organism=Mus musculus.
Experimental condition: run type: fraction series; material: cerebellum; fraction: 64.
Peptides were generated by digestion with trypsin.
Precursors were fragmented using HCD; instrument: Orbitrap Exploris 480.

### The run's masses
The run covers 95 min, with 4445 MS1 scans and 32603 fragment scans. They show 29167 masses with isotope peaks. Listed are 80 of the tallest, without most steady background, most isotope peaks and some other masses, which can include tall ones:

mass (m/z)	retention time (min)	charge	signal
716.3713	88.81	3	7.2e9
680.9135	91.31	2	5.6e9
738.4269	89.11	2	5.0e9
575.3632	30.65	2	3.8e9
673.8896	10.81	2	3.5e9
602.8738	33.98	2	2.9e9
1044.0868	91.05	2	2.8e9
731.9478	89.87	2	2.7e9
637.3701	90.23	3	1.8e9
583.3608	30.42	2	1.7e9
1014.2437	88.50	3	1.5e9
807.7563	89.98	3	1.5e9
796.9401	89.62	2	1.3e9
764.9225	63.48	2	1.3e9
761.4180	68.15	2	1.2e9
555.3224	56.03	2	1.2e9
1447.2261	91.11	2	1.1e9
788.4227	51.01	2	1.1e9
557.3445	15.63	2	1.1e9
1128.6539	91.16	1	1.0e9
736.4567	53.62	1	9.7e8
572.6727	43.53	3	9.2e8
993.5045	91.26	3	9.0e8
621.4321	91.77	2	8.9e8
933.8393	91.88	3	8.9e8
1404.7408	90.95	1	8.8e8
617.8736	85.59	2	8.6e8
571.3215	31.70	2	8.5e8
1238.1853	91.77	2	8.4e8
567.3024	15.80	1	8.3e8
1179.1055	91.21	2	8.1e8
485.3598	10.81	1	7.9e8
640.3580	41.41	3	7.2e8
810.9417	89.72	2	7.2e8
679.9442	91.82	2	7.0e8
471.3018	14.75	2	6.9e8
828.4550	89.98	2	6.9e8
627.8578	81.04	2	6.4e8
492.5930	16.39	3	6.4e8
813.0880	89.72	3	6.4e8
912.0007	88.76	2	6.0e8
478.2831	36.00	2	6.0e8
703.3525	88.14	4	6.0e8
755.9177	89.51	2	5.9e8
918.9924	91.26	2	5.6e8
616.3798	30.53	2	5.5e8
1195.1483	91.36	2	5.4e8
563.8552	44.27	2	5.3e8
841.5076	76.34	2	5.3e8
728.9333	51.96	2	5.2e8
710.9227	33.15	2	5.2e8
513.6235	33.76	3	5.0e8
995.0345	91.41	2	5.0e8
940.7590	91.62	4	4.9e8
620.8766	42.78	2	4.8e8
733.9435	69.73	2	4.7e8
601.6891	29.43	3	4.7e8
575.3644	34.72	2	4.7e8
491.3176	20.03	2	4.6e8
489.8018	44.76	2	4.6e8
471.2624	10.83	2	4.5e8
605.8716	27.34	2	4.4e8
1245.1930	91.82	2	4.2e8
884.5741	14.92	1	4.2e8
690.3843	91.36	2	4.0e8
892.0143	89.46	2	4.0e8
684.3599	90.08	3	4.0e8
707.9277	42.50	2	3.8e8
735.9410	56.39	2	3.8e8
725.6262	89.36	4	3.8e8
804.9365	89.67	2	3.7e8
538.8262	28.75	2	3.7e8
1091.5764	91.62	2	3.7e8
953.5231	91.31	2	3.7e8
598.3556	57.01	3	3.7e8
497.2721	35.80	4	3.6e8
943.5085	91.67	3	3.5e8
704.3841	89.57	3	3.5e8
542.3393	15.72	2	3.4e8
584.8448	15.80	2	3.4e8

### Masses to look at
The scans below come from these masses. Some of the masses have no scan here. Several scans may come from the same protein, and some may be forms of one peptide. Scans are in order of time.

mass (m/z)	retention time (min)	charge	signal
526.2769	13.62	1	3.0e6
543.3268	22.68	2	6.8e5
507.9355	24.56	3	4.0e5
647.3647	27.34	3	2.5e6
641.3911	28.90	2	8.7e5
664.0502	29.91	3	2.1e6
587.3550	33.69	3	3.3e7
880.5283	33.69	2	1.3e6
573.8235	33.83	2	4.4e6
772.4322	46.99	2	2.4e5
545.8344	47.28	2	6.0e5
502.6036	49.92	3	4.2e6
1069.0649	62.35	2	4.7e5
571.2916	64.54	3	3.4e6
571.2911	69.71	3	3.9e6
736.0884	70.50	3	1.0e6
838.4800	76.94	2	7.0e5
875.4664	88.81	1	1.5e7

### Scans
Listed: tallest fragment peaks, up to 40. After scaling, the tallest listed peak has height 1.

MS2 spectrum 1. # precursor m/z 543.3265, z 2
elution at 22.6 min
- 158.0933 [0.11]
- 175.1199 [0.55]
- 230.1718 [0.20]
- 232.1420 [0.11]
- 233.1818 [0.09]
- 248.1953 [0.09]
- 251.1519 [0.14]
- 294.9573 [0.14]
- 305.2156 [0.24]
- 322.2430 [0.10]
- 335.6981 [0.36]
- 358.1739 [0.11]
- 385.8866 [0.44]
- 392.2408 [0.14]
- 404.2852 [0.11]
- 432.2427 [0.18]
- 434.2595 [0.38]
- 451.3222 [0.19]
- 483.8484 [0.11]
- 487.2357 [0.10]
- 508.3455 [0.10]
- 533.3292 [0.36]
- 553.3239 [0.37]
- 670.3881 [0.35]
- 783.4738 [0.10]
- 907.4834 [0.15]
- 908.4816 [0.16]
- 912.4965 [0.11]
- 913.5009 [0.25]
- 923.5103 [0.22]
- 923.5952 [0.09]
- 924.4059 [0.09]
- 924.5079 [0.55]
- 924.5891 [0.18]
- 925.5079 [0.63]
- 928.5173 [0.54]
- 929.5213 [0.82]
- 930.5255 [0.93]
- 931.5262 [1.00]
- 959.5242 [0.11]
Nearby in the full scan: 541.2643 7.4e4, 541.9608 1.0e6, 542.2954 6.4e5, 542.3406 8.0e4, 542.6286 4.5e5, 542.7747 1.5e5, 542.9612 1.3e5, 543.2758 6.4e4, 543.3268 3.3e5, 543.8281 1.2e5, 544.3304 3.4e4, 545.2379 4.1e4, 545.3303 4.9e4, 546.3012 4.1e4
Proposed sequence: [TMTpro]-VEHLAGR, confident
Source protein: Alsin (Als2, Q920R0)
Fragment assignments: 158.0933 -> y1-NH3+; 175.1199 -> y1+; 232.1420 -> y2+; 305.2156 -> intact tag; 392.2408 -> b4++; 404.2852 -> b1+; 533.3292 -> b2+; 553.3239 -> y5+; 670.3881 -> b3+; 783.4738 -> b4+

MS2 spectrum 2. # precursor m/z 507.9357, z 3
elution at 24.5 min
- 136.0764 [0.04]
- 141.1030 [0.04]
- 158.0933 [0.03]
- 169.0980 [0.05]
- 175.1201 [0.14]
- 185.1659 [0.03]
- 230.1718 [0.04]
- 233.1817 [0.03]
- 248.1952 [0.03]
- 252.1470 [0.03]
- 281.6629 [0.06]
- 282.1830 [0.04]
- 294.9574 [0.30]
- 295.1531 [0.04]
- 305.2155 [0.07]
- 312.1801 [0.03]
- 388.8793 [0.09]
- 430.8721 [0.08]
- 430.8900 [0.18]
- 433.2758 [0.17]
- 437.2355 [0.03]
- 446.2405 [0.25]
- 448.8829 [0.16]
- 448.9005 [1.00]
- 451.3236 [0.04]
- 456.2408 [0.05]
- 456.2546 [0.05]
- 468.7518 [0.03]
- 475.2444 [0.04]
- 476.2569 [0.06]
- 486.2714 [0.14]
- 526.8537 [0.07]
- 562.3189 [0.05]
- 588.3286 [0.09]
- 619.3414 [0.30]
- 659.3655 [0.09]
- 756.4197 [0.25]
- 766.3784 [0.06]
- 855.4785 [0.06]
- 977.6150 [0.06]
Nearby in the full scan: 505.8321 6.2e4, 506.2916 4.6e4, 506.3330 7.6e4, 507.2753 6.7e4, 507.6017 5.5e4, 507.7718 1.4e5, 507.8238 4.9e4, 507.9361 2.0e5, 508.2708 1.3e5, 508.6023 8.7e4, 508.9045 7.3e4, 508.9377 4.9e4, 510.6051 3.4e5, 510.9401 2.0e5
Proposed sequence: [TMTpro]-QEGM[Oxidation]PALYHR, confident
Source protein: Protein unc-13 homolog C (Unc13c, Q8K0T7)
Fragment assignments: 136.0764 -> immonium Y; 158.0933 -> y1-NH3+; 175.1201 -> y1+; 282.1830 -> internal PAL; 295.1531 -> y2-NH3+; 305.2155 -> intact tag; 312.1801 -> y2+; 433.2758 -> b1+; 475.2444 -> y3+; 562.3189 -> b2+; 588.3286 -> y4+; 619.3414 -> b3+; 659.3655 -> y5+; 756.4197 -> y6+; 766.3784 -> b4+

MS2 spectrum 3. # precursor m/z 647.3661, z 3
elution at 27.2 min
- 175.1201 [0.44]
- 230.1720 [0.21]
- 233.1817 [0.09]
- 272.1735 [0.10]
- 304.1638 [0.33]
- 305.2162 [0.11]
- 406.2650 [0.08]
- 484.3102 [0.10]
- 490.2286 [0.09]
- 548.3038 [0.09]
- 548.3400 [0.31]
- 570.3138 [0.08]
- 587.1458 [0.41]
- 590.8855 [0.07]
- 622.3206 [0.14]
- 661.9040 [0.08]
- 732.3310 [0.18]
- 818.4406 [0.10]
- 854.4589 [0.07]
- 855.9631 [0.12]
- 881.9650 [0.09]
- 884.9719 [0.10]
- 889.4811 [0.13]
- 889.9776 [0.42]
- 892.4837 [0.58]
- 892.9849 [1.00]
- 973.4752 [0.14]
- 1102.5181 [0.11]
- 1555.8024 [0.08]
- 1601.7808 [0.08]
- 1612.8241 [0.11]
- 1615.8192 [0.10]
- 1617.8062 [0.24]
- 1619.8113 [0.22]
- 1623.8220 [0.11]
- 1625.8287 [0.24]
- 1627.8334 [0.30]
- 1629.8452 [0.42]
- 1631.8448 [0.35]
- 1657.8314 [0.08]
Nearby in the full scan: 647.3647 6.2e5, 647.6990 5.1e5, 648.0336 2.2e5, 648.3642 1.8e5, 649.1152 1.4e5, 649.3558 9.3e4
Proposed sequence: [TMTpro]-TK[TMTpro]EQINQGEER, confident
Source protein: Structural maintenance of chromosomes protein 6 (Smc6, Q924W5)
Fragment assignments: 175.1201 -> y1+; 304.1638 -> y2+; 305.2162 -> intact tag; 406.2650 -> b1+; 484.3102 -> b3++; 490.2286 -> y4+; 548.3400 -> b4++; 661.9040 -> b6++; 732.3310 -> y6+; 973.4752 -> y8+; 1102.5181 -> y9+

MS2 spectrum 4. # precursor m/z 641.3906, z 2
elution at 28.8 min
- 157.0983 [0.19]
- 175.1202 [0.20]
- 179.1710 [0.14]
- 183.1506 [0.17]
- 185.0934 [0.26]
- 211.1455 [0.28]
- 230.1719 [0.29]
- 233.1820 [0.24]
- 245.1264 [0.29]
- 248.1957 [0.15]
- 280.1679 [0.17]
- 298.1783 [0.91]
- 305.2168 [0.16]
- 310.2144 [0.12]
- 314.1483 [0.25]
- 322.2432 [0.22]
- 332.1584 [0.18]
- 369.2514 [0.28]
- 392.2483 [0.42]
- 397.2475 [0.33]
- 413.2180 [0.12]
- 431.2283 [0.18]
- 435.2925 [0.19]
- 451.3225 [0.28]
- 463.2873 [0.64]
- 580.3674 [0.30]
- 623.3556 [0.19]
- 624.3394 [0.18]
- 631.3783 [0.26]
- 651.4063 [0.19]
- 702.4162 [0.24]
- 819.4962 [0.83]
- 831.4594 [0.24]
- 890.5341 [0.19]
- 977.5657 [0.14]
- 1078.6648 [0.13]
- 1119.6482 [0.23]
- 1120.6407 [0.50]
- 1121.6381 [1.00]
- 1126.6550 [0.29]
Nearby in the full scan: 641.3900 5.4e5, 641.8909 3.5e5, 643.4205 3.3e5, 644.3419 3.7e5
Proposed sequence: [TMTpro]-SAPAAEK[TMTpro], likely
Source protein: GATA zinc finger domain-containing protein 1 (Gatad1, Q920S3), if the peptide is right
Fragment assignments: 305.2168 -> intact tag; 392.2483 -> b1+; 435.2925 -> a2+; 451.3225 -> y1+; 463.2873 -> b2+; 580.3674 -> y2+; 631.3783 -> b4+; 651.4063 -> y3+; 702.4162 -> b5+; 819.4962 -> y5+; 831.4594 -> b6+; 890.5341 -> y6+

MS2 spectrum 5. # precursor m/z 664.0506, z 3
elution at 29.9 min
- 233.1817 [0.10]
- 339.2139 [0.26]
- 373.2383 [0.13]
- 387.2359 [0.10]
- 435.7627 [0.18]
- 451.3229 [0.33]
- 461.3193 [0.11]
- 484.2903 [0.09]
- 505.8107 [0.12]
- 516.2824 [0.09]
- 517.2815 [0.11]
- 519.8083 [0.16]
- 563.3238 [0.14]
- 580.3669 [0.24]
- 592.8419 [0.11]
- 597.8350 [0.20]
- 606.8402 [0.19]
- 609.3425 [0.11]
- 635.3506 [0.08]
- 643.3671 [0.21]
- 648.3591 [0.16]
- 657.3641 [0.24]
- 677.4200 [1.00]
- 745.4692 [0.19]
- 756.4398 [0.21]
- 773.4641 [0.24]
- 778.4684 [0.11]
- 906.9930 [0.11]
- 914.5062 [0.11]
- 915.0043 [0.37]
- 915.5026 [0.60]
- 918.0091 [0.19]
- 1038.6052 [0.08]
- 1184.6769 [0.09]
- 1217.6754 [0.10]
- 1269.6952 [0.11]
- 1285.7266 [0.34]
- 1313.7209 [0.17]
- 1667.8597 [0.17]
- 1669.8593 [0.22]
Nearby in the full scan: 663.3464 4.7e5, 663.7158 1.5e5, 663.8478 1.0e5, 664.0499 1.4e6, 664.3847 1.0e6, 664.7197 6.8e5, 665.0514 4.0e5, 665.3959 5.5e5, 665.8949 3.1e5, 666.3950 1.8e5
Proposed sequence: [TMTpro]-RPSQPPASSTPEK[TMTpro], confident
Source protein: Protein unc-13 homolog C (Unc13c, Q8K0T7)
Fragment assignments: 339.2139 -> y3++; 387.2359 -> b4++; 435.7627 -> b5++; 451.3229 -> y1+; 461.3193 -> b1+; 484.2903 -> b6++; 519.8083 -> b7++; 563.3238 -> b8++; 580.3669 -> y2+; 597.8350 -> b9-H2O++; 606.8402 -> b9++; 609.3425 -> y9++; 648.3591 -> b10-H2O++; 657.3641 -> b10++; 677.4200 -> y3+; 745.4692 -> a4+; 756.4398 -> b4-NH3+; 773.4641 -> b4+; 778.4684 -> y4+; 1038.6052 -> b7+; 1217.6754 -> y9+; 1285.7266 -> a10+; 1313.7209 -> b10+

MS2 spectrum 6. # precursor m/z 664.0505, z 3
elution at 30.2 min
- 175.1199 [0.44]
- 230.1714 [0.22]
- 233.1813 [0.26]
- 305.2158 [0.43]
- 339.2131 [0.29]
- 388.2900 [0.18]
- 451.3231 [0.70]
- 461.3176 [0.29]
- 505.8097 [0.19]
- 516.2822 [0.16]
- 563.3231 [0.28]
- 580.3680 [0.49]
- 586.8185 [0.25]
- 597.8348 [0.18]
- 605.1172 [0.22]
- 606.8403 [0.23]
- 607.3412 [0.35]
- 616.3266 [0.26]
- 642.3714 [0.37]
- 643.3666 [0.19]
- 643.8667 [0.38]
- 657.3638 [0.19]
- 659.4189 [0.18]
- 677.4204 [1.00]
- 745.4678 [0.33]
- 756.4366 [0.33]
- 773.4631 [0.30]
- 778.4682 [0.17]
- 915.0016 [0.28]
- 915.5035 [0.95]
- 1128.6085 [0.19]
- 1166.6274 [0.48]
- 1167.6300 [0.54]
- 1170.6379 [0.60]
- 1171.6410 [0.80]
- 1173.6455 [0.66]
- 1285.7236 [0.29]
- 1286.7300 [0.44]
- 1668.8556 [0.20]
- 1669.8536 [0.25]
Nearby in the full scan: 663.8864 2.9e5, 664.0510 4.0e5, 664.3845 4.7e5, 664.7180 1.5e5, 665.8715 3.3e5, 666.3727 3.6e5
The same precursor as scan 5 and at about the same time. The peaks in common include that scan's b8++, b9++, b10++, y1+, y2+, y3+, y3++ and y4+.
Proposed sequence: [TMTpro]-RPSQPPASSTPEK[TMTpro], confident
Source protein: Protein unc-13 homolog C (Unc13c, Q8K0T7)
Fragment assignments: 305.2158 -> intact tag; 339.2131 -> y3++; 451.3231 -> y1+; 461.3176 -> b1+; 563.3231 -> b8++; 580.3680 -> y2+; 597.8348 -> b9-H2O++; 606.8403 -> b9++; 657.3638 -> b10++; 677.4204 -> y3+; 745.4678 -> a4+; 756.4366 -> b4-NH3+; 773.4631 -> b4+; 778.4682 -> y4+

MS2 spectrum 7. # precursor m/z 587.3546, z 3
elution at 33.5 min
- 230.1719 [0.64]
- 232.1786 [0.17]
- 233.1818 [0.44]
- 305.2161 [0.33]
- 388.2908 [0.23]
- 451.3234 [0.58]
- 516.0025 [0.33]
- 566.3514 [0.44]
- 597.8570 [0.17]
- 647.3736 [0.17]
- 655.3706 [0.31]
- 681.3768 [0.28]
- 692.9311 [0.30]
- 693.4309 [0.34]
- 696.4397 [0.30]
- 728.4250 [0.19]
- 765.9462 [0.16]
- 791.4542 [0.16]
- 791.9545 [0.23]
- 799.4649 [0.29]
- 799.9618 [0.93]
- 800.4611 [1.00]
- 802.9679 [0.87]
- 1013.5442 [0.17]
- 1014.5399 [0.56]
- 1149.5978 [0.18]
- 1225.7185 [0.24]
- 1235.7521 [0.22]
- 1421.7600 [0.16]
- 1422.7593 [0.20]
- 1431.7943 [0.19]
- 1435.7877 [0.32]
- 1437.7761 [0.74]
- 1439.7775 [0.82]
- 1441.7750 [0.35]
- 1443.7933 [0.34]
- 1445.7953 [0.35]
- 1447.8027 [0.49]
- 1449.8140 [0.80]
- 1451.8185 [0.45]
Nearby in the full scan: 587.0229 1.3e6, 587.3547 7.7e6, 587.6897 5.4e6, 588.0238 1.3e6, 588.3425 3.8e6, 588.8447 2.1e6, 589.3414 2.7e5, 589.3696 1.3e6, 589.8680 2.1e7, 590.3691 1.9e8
Proposed sequence: [Acetyl]-GDK[TMTpro]K[TMTpro]DDK[TMTpro], probable
Source protein: Sodium/potassium-transporting ATPase subunit alpha-3 (Atp1a3, Q6PIC6) (or a close relative)
Fragment assignments: 305.2161 -> intact tag; 451.3234 -> y1+; 516.0025 -> y5+++; 566.3514 -> y2+; 597.8570 -> b5++; 647.3736 -> b3+; 655.3706 -> b6++; 681.3768 -> y3+

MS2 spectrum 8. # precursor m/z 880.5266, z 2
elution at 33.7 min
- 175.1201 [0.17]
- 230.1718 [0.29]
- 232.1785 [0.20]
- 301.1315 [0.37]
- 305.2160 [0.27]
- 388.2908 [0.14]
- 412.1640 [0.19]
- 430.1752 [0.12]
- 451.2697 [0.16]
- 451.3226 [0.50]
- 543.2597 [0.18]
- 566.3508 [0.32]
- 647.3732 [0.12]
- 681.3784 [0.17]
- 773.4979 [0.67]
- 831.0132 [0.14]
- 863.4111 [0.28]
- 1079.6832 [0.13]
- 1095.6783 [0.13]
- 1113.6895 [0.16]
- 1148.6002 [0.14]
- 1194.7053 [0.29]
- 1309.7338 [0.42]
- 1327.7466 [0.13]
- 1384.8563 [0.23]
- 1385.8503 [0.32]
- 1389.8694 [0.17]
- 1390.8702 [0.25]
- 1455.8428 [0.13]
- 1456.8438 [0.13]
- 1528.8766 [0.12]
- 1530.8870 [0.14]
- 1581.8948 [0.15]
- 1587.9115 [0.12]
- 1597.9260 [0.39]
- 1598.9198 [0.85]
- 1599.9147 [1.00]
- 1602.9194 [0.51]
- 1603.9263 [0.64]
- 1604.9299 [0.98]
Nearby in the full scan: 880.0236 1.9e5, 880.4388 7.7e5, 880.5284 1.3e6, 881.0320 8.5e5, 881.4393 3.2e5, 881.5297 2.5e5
Same neutral mass as scan 7, in a different charge state and at about the same time. Shared peaks include that scan's b3+, y1+, y2+ and y3+.
Proposed sequence: [Acetyl]-GDK[TMTpro]K[TMTpro]DDK[TMTpro], confident
Source protein: Sodium/potassium-transporting ATPase subunit alpha-3 (Atp1a3, Q6PIC6) (or a close relative)
Fragment assignments: 305.2160 -> intact tag; 451.3226 -> y1+; 566.3508 -> y2+; 647.3732 -> b3+; 681.3784 -> y3+; 773.4979 -> y5++; 831.0132 -> y6++; 1079.6832 -> b4+; 1095.6783 -> y4-H2O+; 1113.6895 -> y4+; 1194.7053 -> b5+; 1309.7338 -> b6+

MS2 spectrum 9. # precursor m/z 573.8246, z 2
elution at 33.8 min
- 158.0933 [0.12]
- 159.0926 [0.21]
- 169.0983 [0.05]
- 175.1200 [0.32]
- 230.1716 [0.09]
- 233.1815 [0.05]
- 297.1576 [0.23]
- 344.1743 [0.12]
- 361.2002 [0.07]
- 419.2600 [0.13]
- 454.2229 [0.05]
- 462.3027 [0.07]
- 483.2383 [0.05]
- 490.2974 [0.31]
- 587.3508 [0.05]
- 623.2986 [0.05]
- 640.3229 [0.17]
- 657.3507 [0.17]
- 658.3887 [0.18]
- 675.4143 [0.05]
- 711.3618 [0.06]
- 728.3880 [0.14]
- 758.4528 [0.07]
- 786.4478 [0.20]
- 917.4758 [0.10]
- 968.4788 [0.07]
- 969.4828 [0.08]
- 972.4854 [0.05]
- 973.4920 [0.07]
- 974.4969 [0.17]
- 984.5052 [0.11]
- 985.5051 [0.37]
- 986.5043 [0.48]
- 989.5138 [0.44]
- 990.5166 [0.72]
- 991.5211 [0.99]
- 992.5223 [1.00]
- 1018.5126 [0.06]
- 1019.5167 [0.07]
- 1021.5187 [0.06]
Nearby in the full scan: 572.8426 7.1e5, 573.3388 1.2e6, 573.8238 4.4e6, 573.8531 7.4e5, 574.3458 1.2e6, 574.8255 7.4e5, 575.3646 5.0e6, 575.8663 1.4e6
Proposed sequence: [TMTpro]-NAPAQWR, confident
Source protein: DENN domain-containing protein 5A (Dennd5a, Q6PAL8)
Fragment assignments: 158.0933 -> y1-NH3+; 159.0926 -> immonium W; 175.1200 -> y1+; 297.1576 -> internal PAQ; 344.1743 -> y2-NH3+; 361.2002 -> y2+; 419.2600 -> b1+; 462.3027 -> a2+; 483.2383 -> internal PAQW; 490.2974 -> b2+; 587.3508 -> b3+; 640.3229 -> y5-NH3+; 657.3507 -> y5+; 658.3887 -> b4+; 711.3618 -> y6-NH3+; 728.3880 -> y6+; 758.4528 -> a5+; 786.4478 -> b5+

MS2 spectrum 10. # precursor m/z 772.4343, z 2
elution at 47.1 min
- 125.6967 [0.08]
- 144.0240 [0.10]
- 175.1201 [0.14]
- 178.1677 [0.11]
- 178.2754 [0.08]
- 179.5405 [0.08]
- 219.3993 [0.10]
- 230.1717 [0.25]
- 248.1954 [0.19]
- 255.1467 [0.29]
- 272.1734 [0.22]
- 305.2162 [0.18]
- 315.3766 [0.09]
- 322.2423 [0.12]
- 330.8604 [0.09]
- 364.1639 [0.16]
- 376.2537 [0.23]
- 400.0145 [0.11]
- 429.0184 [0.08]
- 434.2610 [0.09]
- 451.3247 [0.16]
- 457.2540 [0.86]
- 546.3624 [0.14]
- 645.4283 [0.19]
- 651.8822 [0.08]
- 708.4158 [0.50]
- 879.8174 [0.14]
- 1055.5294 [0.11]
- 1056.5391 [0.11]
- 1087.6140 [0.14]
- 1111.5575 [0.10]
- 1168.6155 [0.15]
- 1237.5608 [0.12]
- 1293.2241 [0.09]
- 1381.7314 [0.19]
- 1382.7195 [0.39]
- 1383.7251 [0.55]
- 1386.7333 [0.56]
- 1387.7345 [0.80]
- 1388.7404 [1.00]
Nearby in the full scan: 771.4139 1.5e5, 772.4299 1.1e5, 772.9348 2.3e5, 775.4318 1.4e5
Proposed sequence: [TMTpro]-ALGVQAQDANPR, confident
Source protein: Plexin-B3 (Plxnb3, Q9QY40)
Fragment assignments: 175.1201 -> y1+; 255.1467 -> y2-NH3+; 272.1734 -> y2+; 305.2162 -> intact tag; 376.2537 -> b1+; 457.2540 -> y4+; 546.3624 -> b3+; 645.4283 -> b4+; 1055.5294 -> y10+; 1056.5391 -> y10+ isotope; 1087.6140 -> b8+; 1168.6155 -> y11+

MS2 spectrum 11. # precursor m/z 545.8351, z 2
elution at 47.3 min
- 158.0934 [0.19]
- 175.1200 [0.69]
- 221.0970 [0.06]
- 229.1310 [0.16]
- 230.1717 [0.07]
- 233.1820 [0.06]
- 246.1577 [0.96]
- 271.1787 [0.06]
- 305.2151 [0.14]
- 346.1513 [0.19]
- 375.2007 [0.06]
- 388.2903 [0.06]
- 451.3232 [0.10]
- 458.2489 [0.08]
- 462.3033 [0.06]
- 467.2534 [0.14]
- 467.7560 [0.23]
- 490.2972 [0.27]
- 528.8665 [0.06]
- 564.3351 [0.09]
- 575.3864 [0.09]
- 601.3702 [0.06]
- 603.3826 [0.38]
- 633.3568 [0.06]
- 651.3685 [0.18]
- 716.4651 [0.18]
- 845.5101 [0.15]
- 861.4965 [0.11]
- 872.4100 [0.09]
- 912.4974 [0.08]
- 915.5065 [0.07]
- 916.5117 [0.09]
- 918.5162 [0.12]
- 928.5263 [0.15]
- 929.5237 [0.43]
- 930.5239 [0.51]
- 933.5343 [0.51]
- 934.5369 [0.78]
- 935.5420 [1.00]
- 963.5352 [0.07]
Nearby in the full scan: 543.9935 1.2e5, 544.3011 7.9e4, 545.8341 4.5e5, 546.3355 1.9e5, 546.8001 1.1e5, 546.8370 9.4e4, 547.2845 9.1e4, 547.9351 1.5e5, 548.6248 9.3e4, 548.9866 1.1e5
Proposed sequence: [TMTpro]-GQLLEAR, probable
Source protein: Alpha-ketoglutarate-dependent dioxygenase FTO (Fto, Q8BGW1)
Fragment assignments: 158.0934 -> y1-NH3+; 175.1200 -> y1+; 229.1310 -> y2-NH3+; 246.1577 -> y2+; 305.2151 -> intact tag; 375.2007 -> y3+; 462.3033 -> a2+; 490.2972 -> b2+; 575.3864 -> a3+; 601.3702 -> y5+; 603.3826 -> b3+; 716.4651 -> b4+; 845.5101 -> b5+

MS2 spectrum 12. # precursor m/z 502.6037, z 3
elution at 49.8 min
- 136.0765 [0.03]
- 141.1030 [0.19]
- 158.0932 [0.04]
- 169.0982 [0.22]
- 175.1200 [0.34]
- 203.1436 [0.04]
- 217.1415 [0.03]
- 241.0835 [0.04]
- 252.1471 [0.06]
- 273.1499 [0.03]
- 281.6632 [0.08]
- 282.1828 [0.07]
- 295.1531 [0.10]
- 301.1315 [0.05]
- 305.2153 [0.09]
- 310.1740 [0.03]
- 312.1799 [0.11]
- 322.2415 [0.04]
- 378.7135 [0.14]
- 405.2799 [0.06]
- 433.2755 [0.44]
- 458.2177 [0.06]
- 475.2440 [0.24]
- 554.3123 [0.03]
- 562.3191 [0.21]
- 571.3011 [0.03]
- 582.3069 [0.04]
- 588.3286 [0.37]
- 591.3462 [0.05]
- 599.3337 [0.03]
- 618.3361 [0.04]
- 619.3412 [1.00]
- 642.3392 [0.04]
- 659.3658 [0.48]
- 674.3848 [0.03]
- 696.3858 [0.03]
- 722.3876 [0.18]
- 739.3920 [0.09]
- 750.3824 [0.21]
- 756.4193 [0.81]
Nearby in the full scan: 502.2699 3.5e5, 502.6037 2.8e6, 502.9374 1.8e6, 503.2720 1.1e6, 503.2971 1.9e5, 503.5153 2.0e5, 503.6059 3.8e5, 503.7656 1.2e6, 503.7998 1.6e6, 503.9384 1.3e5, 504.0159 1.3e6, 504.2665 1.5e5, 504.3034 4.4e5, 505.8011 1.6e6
Compared with scan 2, the neutral mass is about 16.00 Da lighter. The peaks in common include scan 2's b2+, b3+, y1+, y2+, y3+, y4+, y5+ and y6+. Shifted by that mass: scan 2's b4+ to 750.3824.
Proposed sequence: [TMTpro]-QEGMPALYHR, confident
Source protein: Protein unc-13 homolog C (Unc13c, Q8K0T7)
Fragment assignments: 136.0765 -> immonium Y; 141.1030 -> internal PA-CO; 158.0932 -> y1-NH3+; 169.0982 -> internal PA; 175.1200 -> y1+; 282.1828 -> internal PAL; 295.1531 -> y2-NH3+; 301.1315 -> internal YH; 305.2153 -> intact tag; 312.1799 -> y2+; 378.7135 -> y6++; 405.2799 -> a1+; 433.2755 -> b1+; 458.2177 -> y3-NH3+; 475.2440 -> y3+; 562.3191 -> b2+; 571.3011 -> y4-NH3+; 582.3069 -> internal PALYH; 588.3286 -> y4+; 591.3462 -> a3+; 619.3412 -> b3+; 642.3392 -> y5-NH3+; 659.3658 -> y5+; 722.3876 -> a4+; 739.3920 -> y6-NH3+; 750.3824 -> b4+; 756.4193 -> y6+

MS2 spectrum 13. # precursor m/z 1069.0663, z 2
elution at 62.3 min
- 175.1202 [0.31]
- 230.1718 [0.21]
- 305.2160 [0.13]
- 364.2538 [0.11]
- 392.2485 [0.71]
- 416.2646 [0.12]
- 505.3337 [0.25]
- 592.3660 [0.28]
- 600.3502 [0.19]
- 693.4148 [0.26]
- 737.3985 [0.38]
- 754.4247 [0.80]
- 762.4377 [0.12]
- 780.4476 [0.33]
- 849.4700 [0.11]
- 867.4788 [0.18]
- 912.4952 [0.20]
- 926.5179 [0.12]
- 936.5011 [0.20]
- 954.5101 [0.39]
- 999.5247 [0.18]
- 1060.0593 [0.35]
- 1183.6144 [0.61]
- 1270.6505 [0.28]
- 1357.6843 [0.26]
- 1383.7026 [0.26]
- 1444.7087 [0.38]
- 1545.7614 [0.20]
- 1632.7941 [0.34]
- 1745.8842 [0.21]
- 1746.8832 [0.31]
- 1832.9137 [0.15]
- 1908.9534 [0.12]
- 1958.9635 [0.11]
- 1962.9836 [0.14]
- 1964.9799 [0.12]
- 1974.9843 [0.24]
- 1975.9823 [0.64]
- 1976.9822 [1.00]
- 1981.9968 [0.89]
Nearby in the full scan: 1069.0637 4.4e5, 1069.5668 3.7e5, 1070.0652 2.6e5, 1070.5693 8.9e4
Proposed sequence: [TMTpro]-SLSTSSSPSSGTPGPSGLAR, confident
Source protein: Myocardin-related transcription factor A (Mrtfa, Q8K4J6)
Fragment assignments: 175.1202 -> y1+; 305.2160 -> intact tag; 364.2538 -> a1+; 392.2485 -> b1+; 416.2646 -> y4+; 505.3337 -> b2+; 592.3660 -> b3+; 600.3502 -> y6+; 693.4148 -> b4+; 737.3985 -> y8-NH3+; 754.4247 -> y8+; 762.4377 -> b5-H2O+; 780.4476 -> b5+; 849.4700 -> b6-H2O+; 867.4788 -> b6+; 912.4952 -> y10+; 926.5179 -> a7+; 936.5011 -> b7-H2O+; 954.5101 -> b7+; 999.5247 -> y11+; 1060.0593 -> precursor-H2O++; 1183.6144 -> y13+; 1270.6505 -> y14+; 1357.6843 -> y15+; 1383.7026 -> b12+; 1444.7087 -> y16+; 1545.7614 -> y17+; 1632.7941 -> y18+; 1745.8842 -> y19+; 1746.8832 -> y19+ isotope

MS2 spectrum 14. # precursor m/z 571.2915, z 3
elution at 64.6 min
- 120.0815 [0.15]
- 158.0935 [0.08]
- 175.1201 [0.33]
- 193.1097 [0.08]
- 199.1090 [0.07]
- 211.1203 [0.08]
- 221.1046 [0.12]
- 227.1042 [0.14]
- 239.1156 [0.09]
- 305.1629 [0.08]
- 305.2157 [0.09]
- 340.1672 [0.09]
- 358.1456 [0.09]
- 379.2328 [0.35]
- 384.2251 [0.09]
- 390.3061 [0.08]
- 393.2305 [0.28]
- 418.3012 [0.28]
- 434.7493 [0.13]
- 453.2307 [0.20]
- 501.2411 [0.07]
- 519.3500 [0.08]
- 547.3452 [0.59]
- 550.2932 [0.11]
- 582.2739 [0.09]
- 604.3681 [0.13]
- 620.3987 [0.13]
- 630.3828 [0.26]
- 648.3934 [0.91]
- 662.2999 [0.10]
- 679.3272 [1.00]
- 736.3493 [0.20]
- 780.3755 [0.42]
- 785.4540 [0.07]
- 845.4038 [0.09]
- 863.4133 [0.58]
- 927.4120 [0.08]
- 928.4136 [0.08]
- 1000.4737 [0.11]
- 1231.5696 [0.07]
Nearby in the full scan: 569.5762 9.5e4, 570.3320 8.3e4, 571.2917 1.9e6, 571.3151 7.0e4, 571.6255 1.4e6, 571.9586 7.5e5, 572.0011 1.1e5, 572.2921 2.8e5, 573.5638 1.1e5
Proposed sequence: [TMTpro]-LETHM[Oxidation]TPEMFR, confident
Source protein: ATP-dependent RNA helicase A (Dhx9, O70133)
Fragment assignments: 120.0815 -> immonium F; 158.0935 -> y1-NH3+; 175.1201 -> y1+; 199.1090 -> internal TP; 211.1203 -> internal TH-CO; 221.1046 -> internal TH-H2O; 227.1042 -> internal PE; 239.1156 -> internal TH; 305.1629 -> y2-NH3+; 305.2157 -> intact tag; 340.1672 -> y5++; 358.1456 -> internal PEM; 384.2251 -> b4-H2O++; 390.3061 -> a1+; 393.2305 -> b4++; 418.3012 -> b1+; 453.2307 -> y3+; 519.3500 -> a2+; 547.3452 -> b2+; 582.2739 -> y4+; 620.3987 -> a3+; 630.3828 -> b3-H2O+; 648.3934 -> b3+; 662.2999 -> y5-NH3+; 679.3272 -> y5+; 780.3755 -> y6+; 785.4540 -> b4+; 863.4133 -> y7-CH4SO+; 927.4120 -> y7+; 928.4136 -> y7+ isotope; 1000.4737 -> y8-CH4SO+

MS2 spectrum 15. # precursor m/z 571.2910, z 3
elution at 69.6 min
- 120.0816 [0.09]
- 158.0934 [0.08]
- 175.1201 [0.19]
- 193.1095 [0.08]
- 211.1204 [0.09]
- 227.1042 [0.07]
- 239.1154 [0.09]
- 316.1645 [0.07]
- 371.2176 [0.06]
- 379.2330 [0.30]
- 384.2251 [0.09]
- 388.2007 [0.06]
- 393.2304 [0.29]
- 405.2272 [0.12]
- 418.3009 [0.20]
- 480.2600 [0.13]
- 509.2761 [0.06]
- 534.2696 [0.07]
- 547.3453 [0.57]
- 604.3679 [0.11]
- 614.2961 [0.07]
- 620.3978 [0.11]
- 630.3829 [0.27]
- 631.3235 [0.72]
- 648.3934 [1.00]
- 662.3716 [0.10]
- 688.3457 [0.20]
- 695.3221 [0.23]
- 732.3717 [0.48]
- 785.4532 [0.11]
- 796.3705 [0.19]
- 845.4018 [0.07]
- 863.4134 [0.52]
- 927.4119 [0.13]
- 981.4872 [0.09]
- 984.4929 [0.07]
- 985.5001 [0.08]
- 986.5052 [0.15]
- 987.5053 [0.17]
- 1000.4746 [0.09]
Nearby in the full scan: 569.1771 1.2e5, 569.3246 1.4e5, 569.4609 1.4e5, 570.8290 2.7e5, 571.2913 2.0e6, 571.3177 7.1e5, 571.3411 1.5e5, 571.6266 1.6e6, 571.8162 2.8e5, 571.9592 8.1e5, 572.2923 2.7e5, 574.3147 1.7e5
Same precursor as scan 14, but 5 min later. A modification may sit on another residue here, which would move the fragments between the two sites. Shared peaks include that scan's b1+, b2+, b3+, b4+, b4++, y1+ and y7+.
Proposed sequence: [TMTpro]-LETHMTPEM[Oxidation]FR, confident
Source protein: ATP-dependent RNA helicase A (Dhx9, O70133)
Fragment assignments: 120.0816 -> immonium F; 158.0934 -> y1-NH3+; 175.1201 -> y1+; 211.1204 -> internal TH-CO; 227.1042 -> internal PE; 239.1154 -> internal TH; 384.2251 -> b4-H2O++; 393.2304 -> b4++; 405.2272 -> y3-CH4SO+; 418.3009 -> b1+; 509.2761 -> b6++; 534.2696 -> y4-CH4SO+; 547.3453 -> b2+; 620.3978 -> a3+; 630.3829 -> b3-H2O+; 631.3235 -> y5-CH4SO+; 648.3934 -> b3+; 695.3221 -> y5+; 732.3717 -> y6-CH4SO+; 785.4532 -> b4+; 796.3705 -> y6+; 863.4134 -> y7-CH4SO+; 927.4119 -> y7+; 1000.4746 -> y8-CH4SO+

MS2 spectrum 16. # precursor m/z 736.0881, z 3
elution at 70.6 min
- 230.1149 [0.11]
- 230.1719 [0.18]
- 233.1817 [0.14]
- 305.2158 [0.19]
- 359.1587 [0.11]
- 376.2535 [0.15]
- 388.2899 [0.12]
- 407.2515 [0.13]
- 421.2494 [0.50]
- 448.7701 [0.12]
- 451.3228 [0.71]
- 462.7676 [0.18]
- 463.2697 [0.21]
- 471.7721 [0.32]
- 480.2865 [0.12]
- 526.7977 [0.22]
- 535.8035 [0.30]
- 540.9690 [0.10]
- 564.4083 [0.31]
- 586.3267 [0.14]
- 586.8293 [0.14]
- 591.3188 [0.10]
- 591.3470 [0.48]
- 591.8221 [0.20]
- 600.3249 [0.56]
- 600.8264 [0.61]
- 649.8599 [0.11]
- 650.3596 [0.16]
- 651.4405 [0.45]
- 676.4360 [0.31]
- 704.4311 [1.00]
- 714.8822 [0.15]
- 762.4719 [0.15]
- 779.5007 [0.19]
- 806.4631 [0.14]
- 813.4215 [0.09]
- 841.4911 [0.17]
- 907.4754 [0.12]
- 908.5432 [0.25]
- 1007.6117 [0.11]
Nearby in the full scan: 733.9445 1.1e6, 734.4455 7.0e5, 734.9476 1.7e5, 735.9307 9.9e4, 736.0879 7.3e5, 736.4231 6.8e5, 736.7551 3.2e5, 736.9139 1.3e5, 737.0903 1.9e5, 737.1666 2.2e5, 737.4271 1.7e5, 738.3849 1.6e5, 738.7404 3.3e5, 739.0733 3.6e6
Proposed sequence: [TMTpro]-ATGGLHTQEVEQSLK[TMTpro], confident
Source protein: Supervillin (Svil, Q8K4L3)
Fragment assignments: 230.1149 -> internal TQ; 305.2158 -> intact tag; 359.1587 -> internal TQE; 376.2535 -> b1+; 421.2494 -> b6++; 451.3228 -> y1+; 462.7676 -> b7-H2O++; 463.2697 -> b7-H2O++ isotope; 471.7721 -> b7++; 526.7977 -> b8-H2O++; 535.8035 -> b8++; 564.4083 -> y2+; 591.3188 -> b9-H2O++; 591.3470 -> b4+; 600.3249 -> b9++; 600.8264 -> b9++ isotope; 649.8599 -> b10++; 650.3596 -> b10++ isotope; 651.4405 -> y3+; 676.4360 -> a5+; 704.4311 -> b5+; 762.4719 -> y4-NH3+; 779.5007 -> y4+; 813.4215 -> b13-NH3++; 841.4911 -> b6+; 908.5432 -> y5+; 1007.6117 -> y6+

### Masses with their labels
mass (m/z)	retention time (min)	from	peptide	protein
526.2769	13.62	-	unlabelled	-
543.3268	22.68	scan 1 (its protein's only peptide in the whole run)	[TMTpro]-VEHLAGR	Als2 (rests on one peptide)
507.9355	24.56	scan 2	[TMTpro]-QEGM[Oxidation]PALYHR	Unc13c
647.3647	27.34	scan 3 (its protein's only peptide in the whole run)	[TMTpro]-TK[TMTpro]EQINQGEER	Smc6 (rests on one peptide)
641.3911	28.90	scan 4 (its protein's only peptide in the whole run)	[TMTpro]-SAPAAEK[TMTpro] (uncertain)	Gatad1, if the peptide is right (rests on one peptide)
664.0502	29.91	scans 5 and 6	[TMTpro]-RPSQPPASSTPEK[TMTpro]	Unc13c
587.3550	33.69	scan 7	[Acetyl]-GDK[TMTpro]K[TMTpro]DDK[TMTpro]	Atp1a3 (or a close relative)
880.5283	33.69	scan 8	[Acetyl]-GDK[TMTpro]K[TMTpro]DDK[TMTpro]	Atp1a3 (or a close relative)
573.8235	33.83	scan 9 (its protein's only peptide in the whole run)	[TMTpro]-NAPAQWR	Dennd5a (rests on one peptide)
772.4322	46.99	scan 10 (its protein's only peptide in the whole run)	[TMTpro]-ALGVQAQDANPR	Plxnb3 (rests on one peptide)
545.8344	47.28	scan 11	[TMTpro]-GQLLEAR	Fto
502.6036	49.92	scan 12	[TMTpro]-QEGMPALYHR	Unc13c
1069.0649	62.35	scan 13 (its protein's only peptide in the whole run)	[TMTpro]-SLSTSSSPSSGTPGPSGLAR	Mrtfa (rests on one peptide)
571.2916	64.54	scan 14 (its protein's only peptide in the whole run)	[TMTpro]-LETHM[Oxidation]TPEMFR	Dhx9 (rests on one peptide)
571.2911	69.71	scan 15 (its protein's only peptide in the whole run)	[TMTpro]-LETHMTPEM[Oxidation]FR	Dhx9 (rests on one peptide)
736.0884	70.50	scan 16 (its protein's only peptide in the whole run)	[TMTpro]-ATGGLHTQEVEQSLK[TMTpro]	Svil (rests on one peptide)
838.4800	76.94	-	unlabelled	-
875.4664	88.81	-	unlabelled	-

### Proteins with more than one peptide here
- Scans 2, 5, 6 and 12: 2 peptides of Protein unc-13 homolog C (Unc13c, Q8K0T7). These scans cover residues 502-514 and 583-592 of its 2210 residues.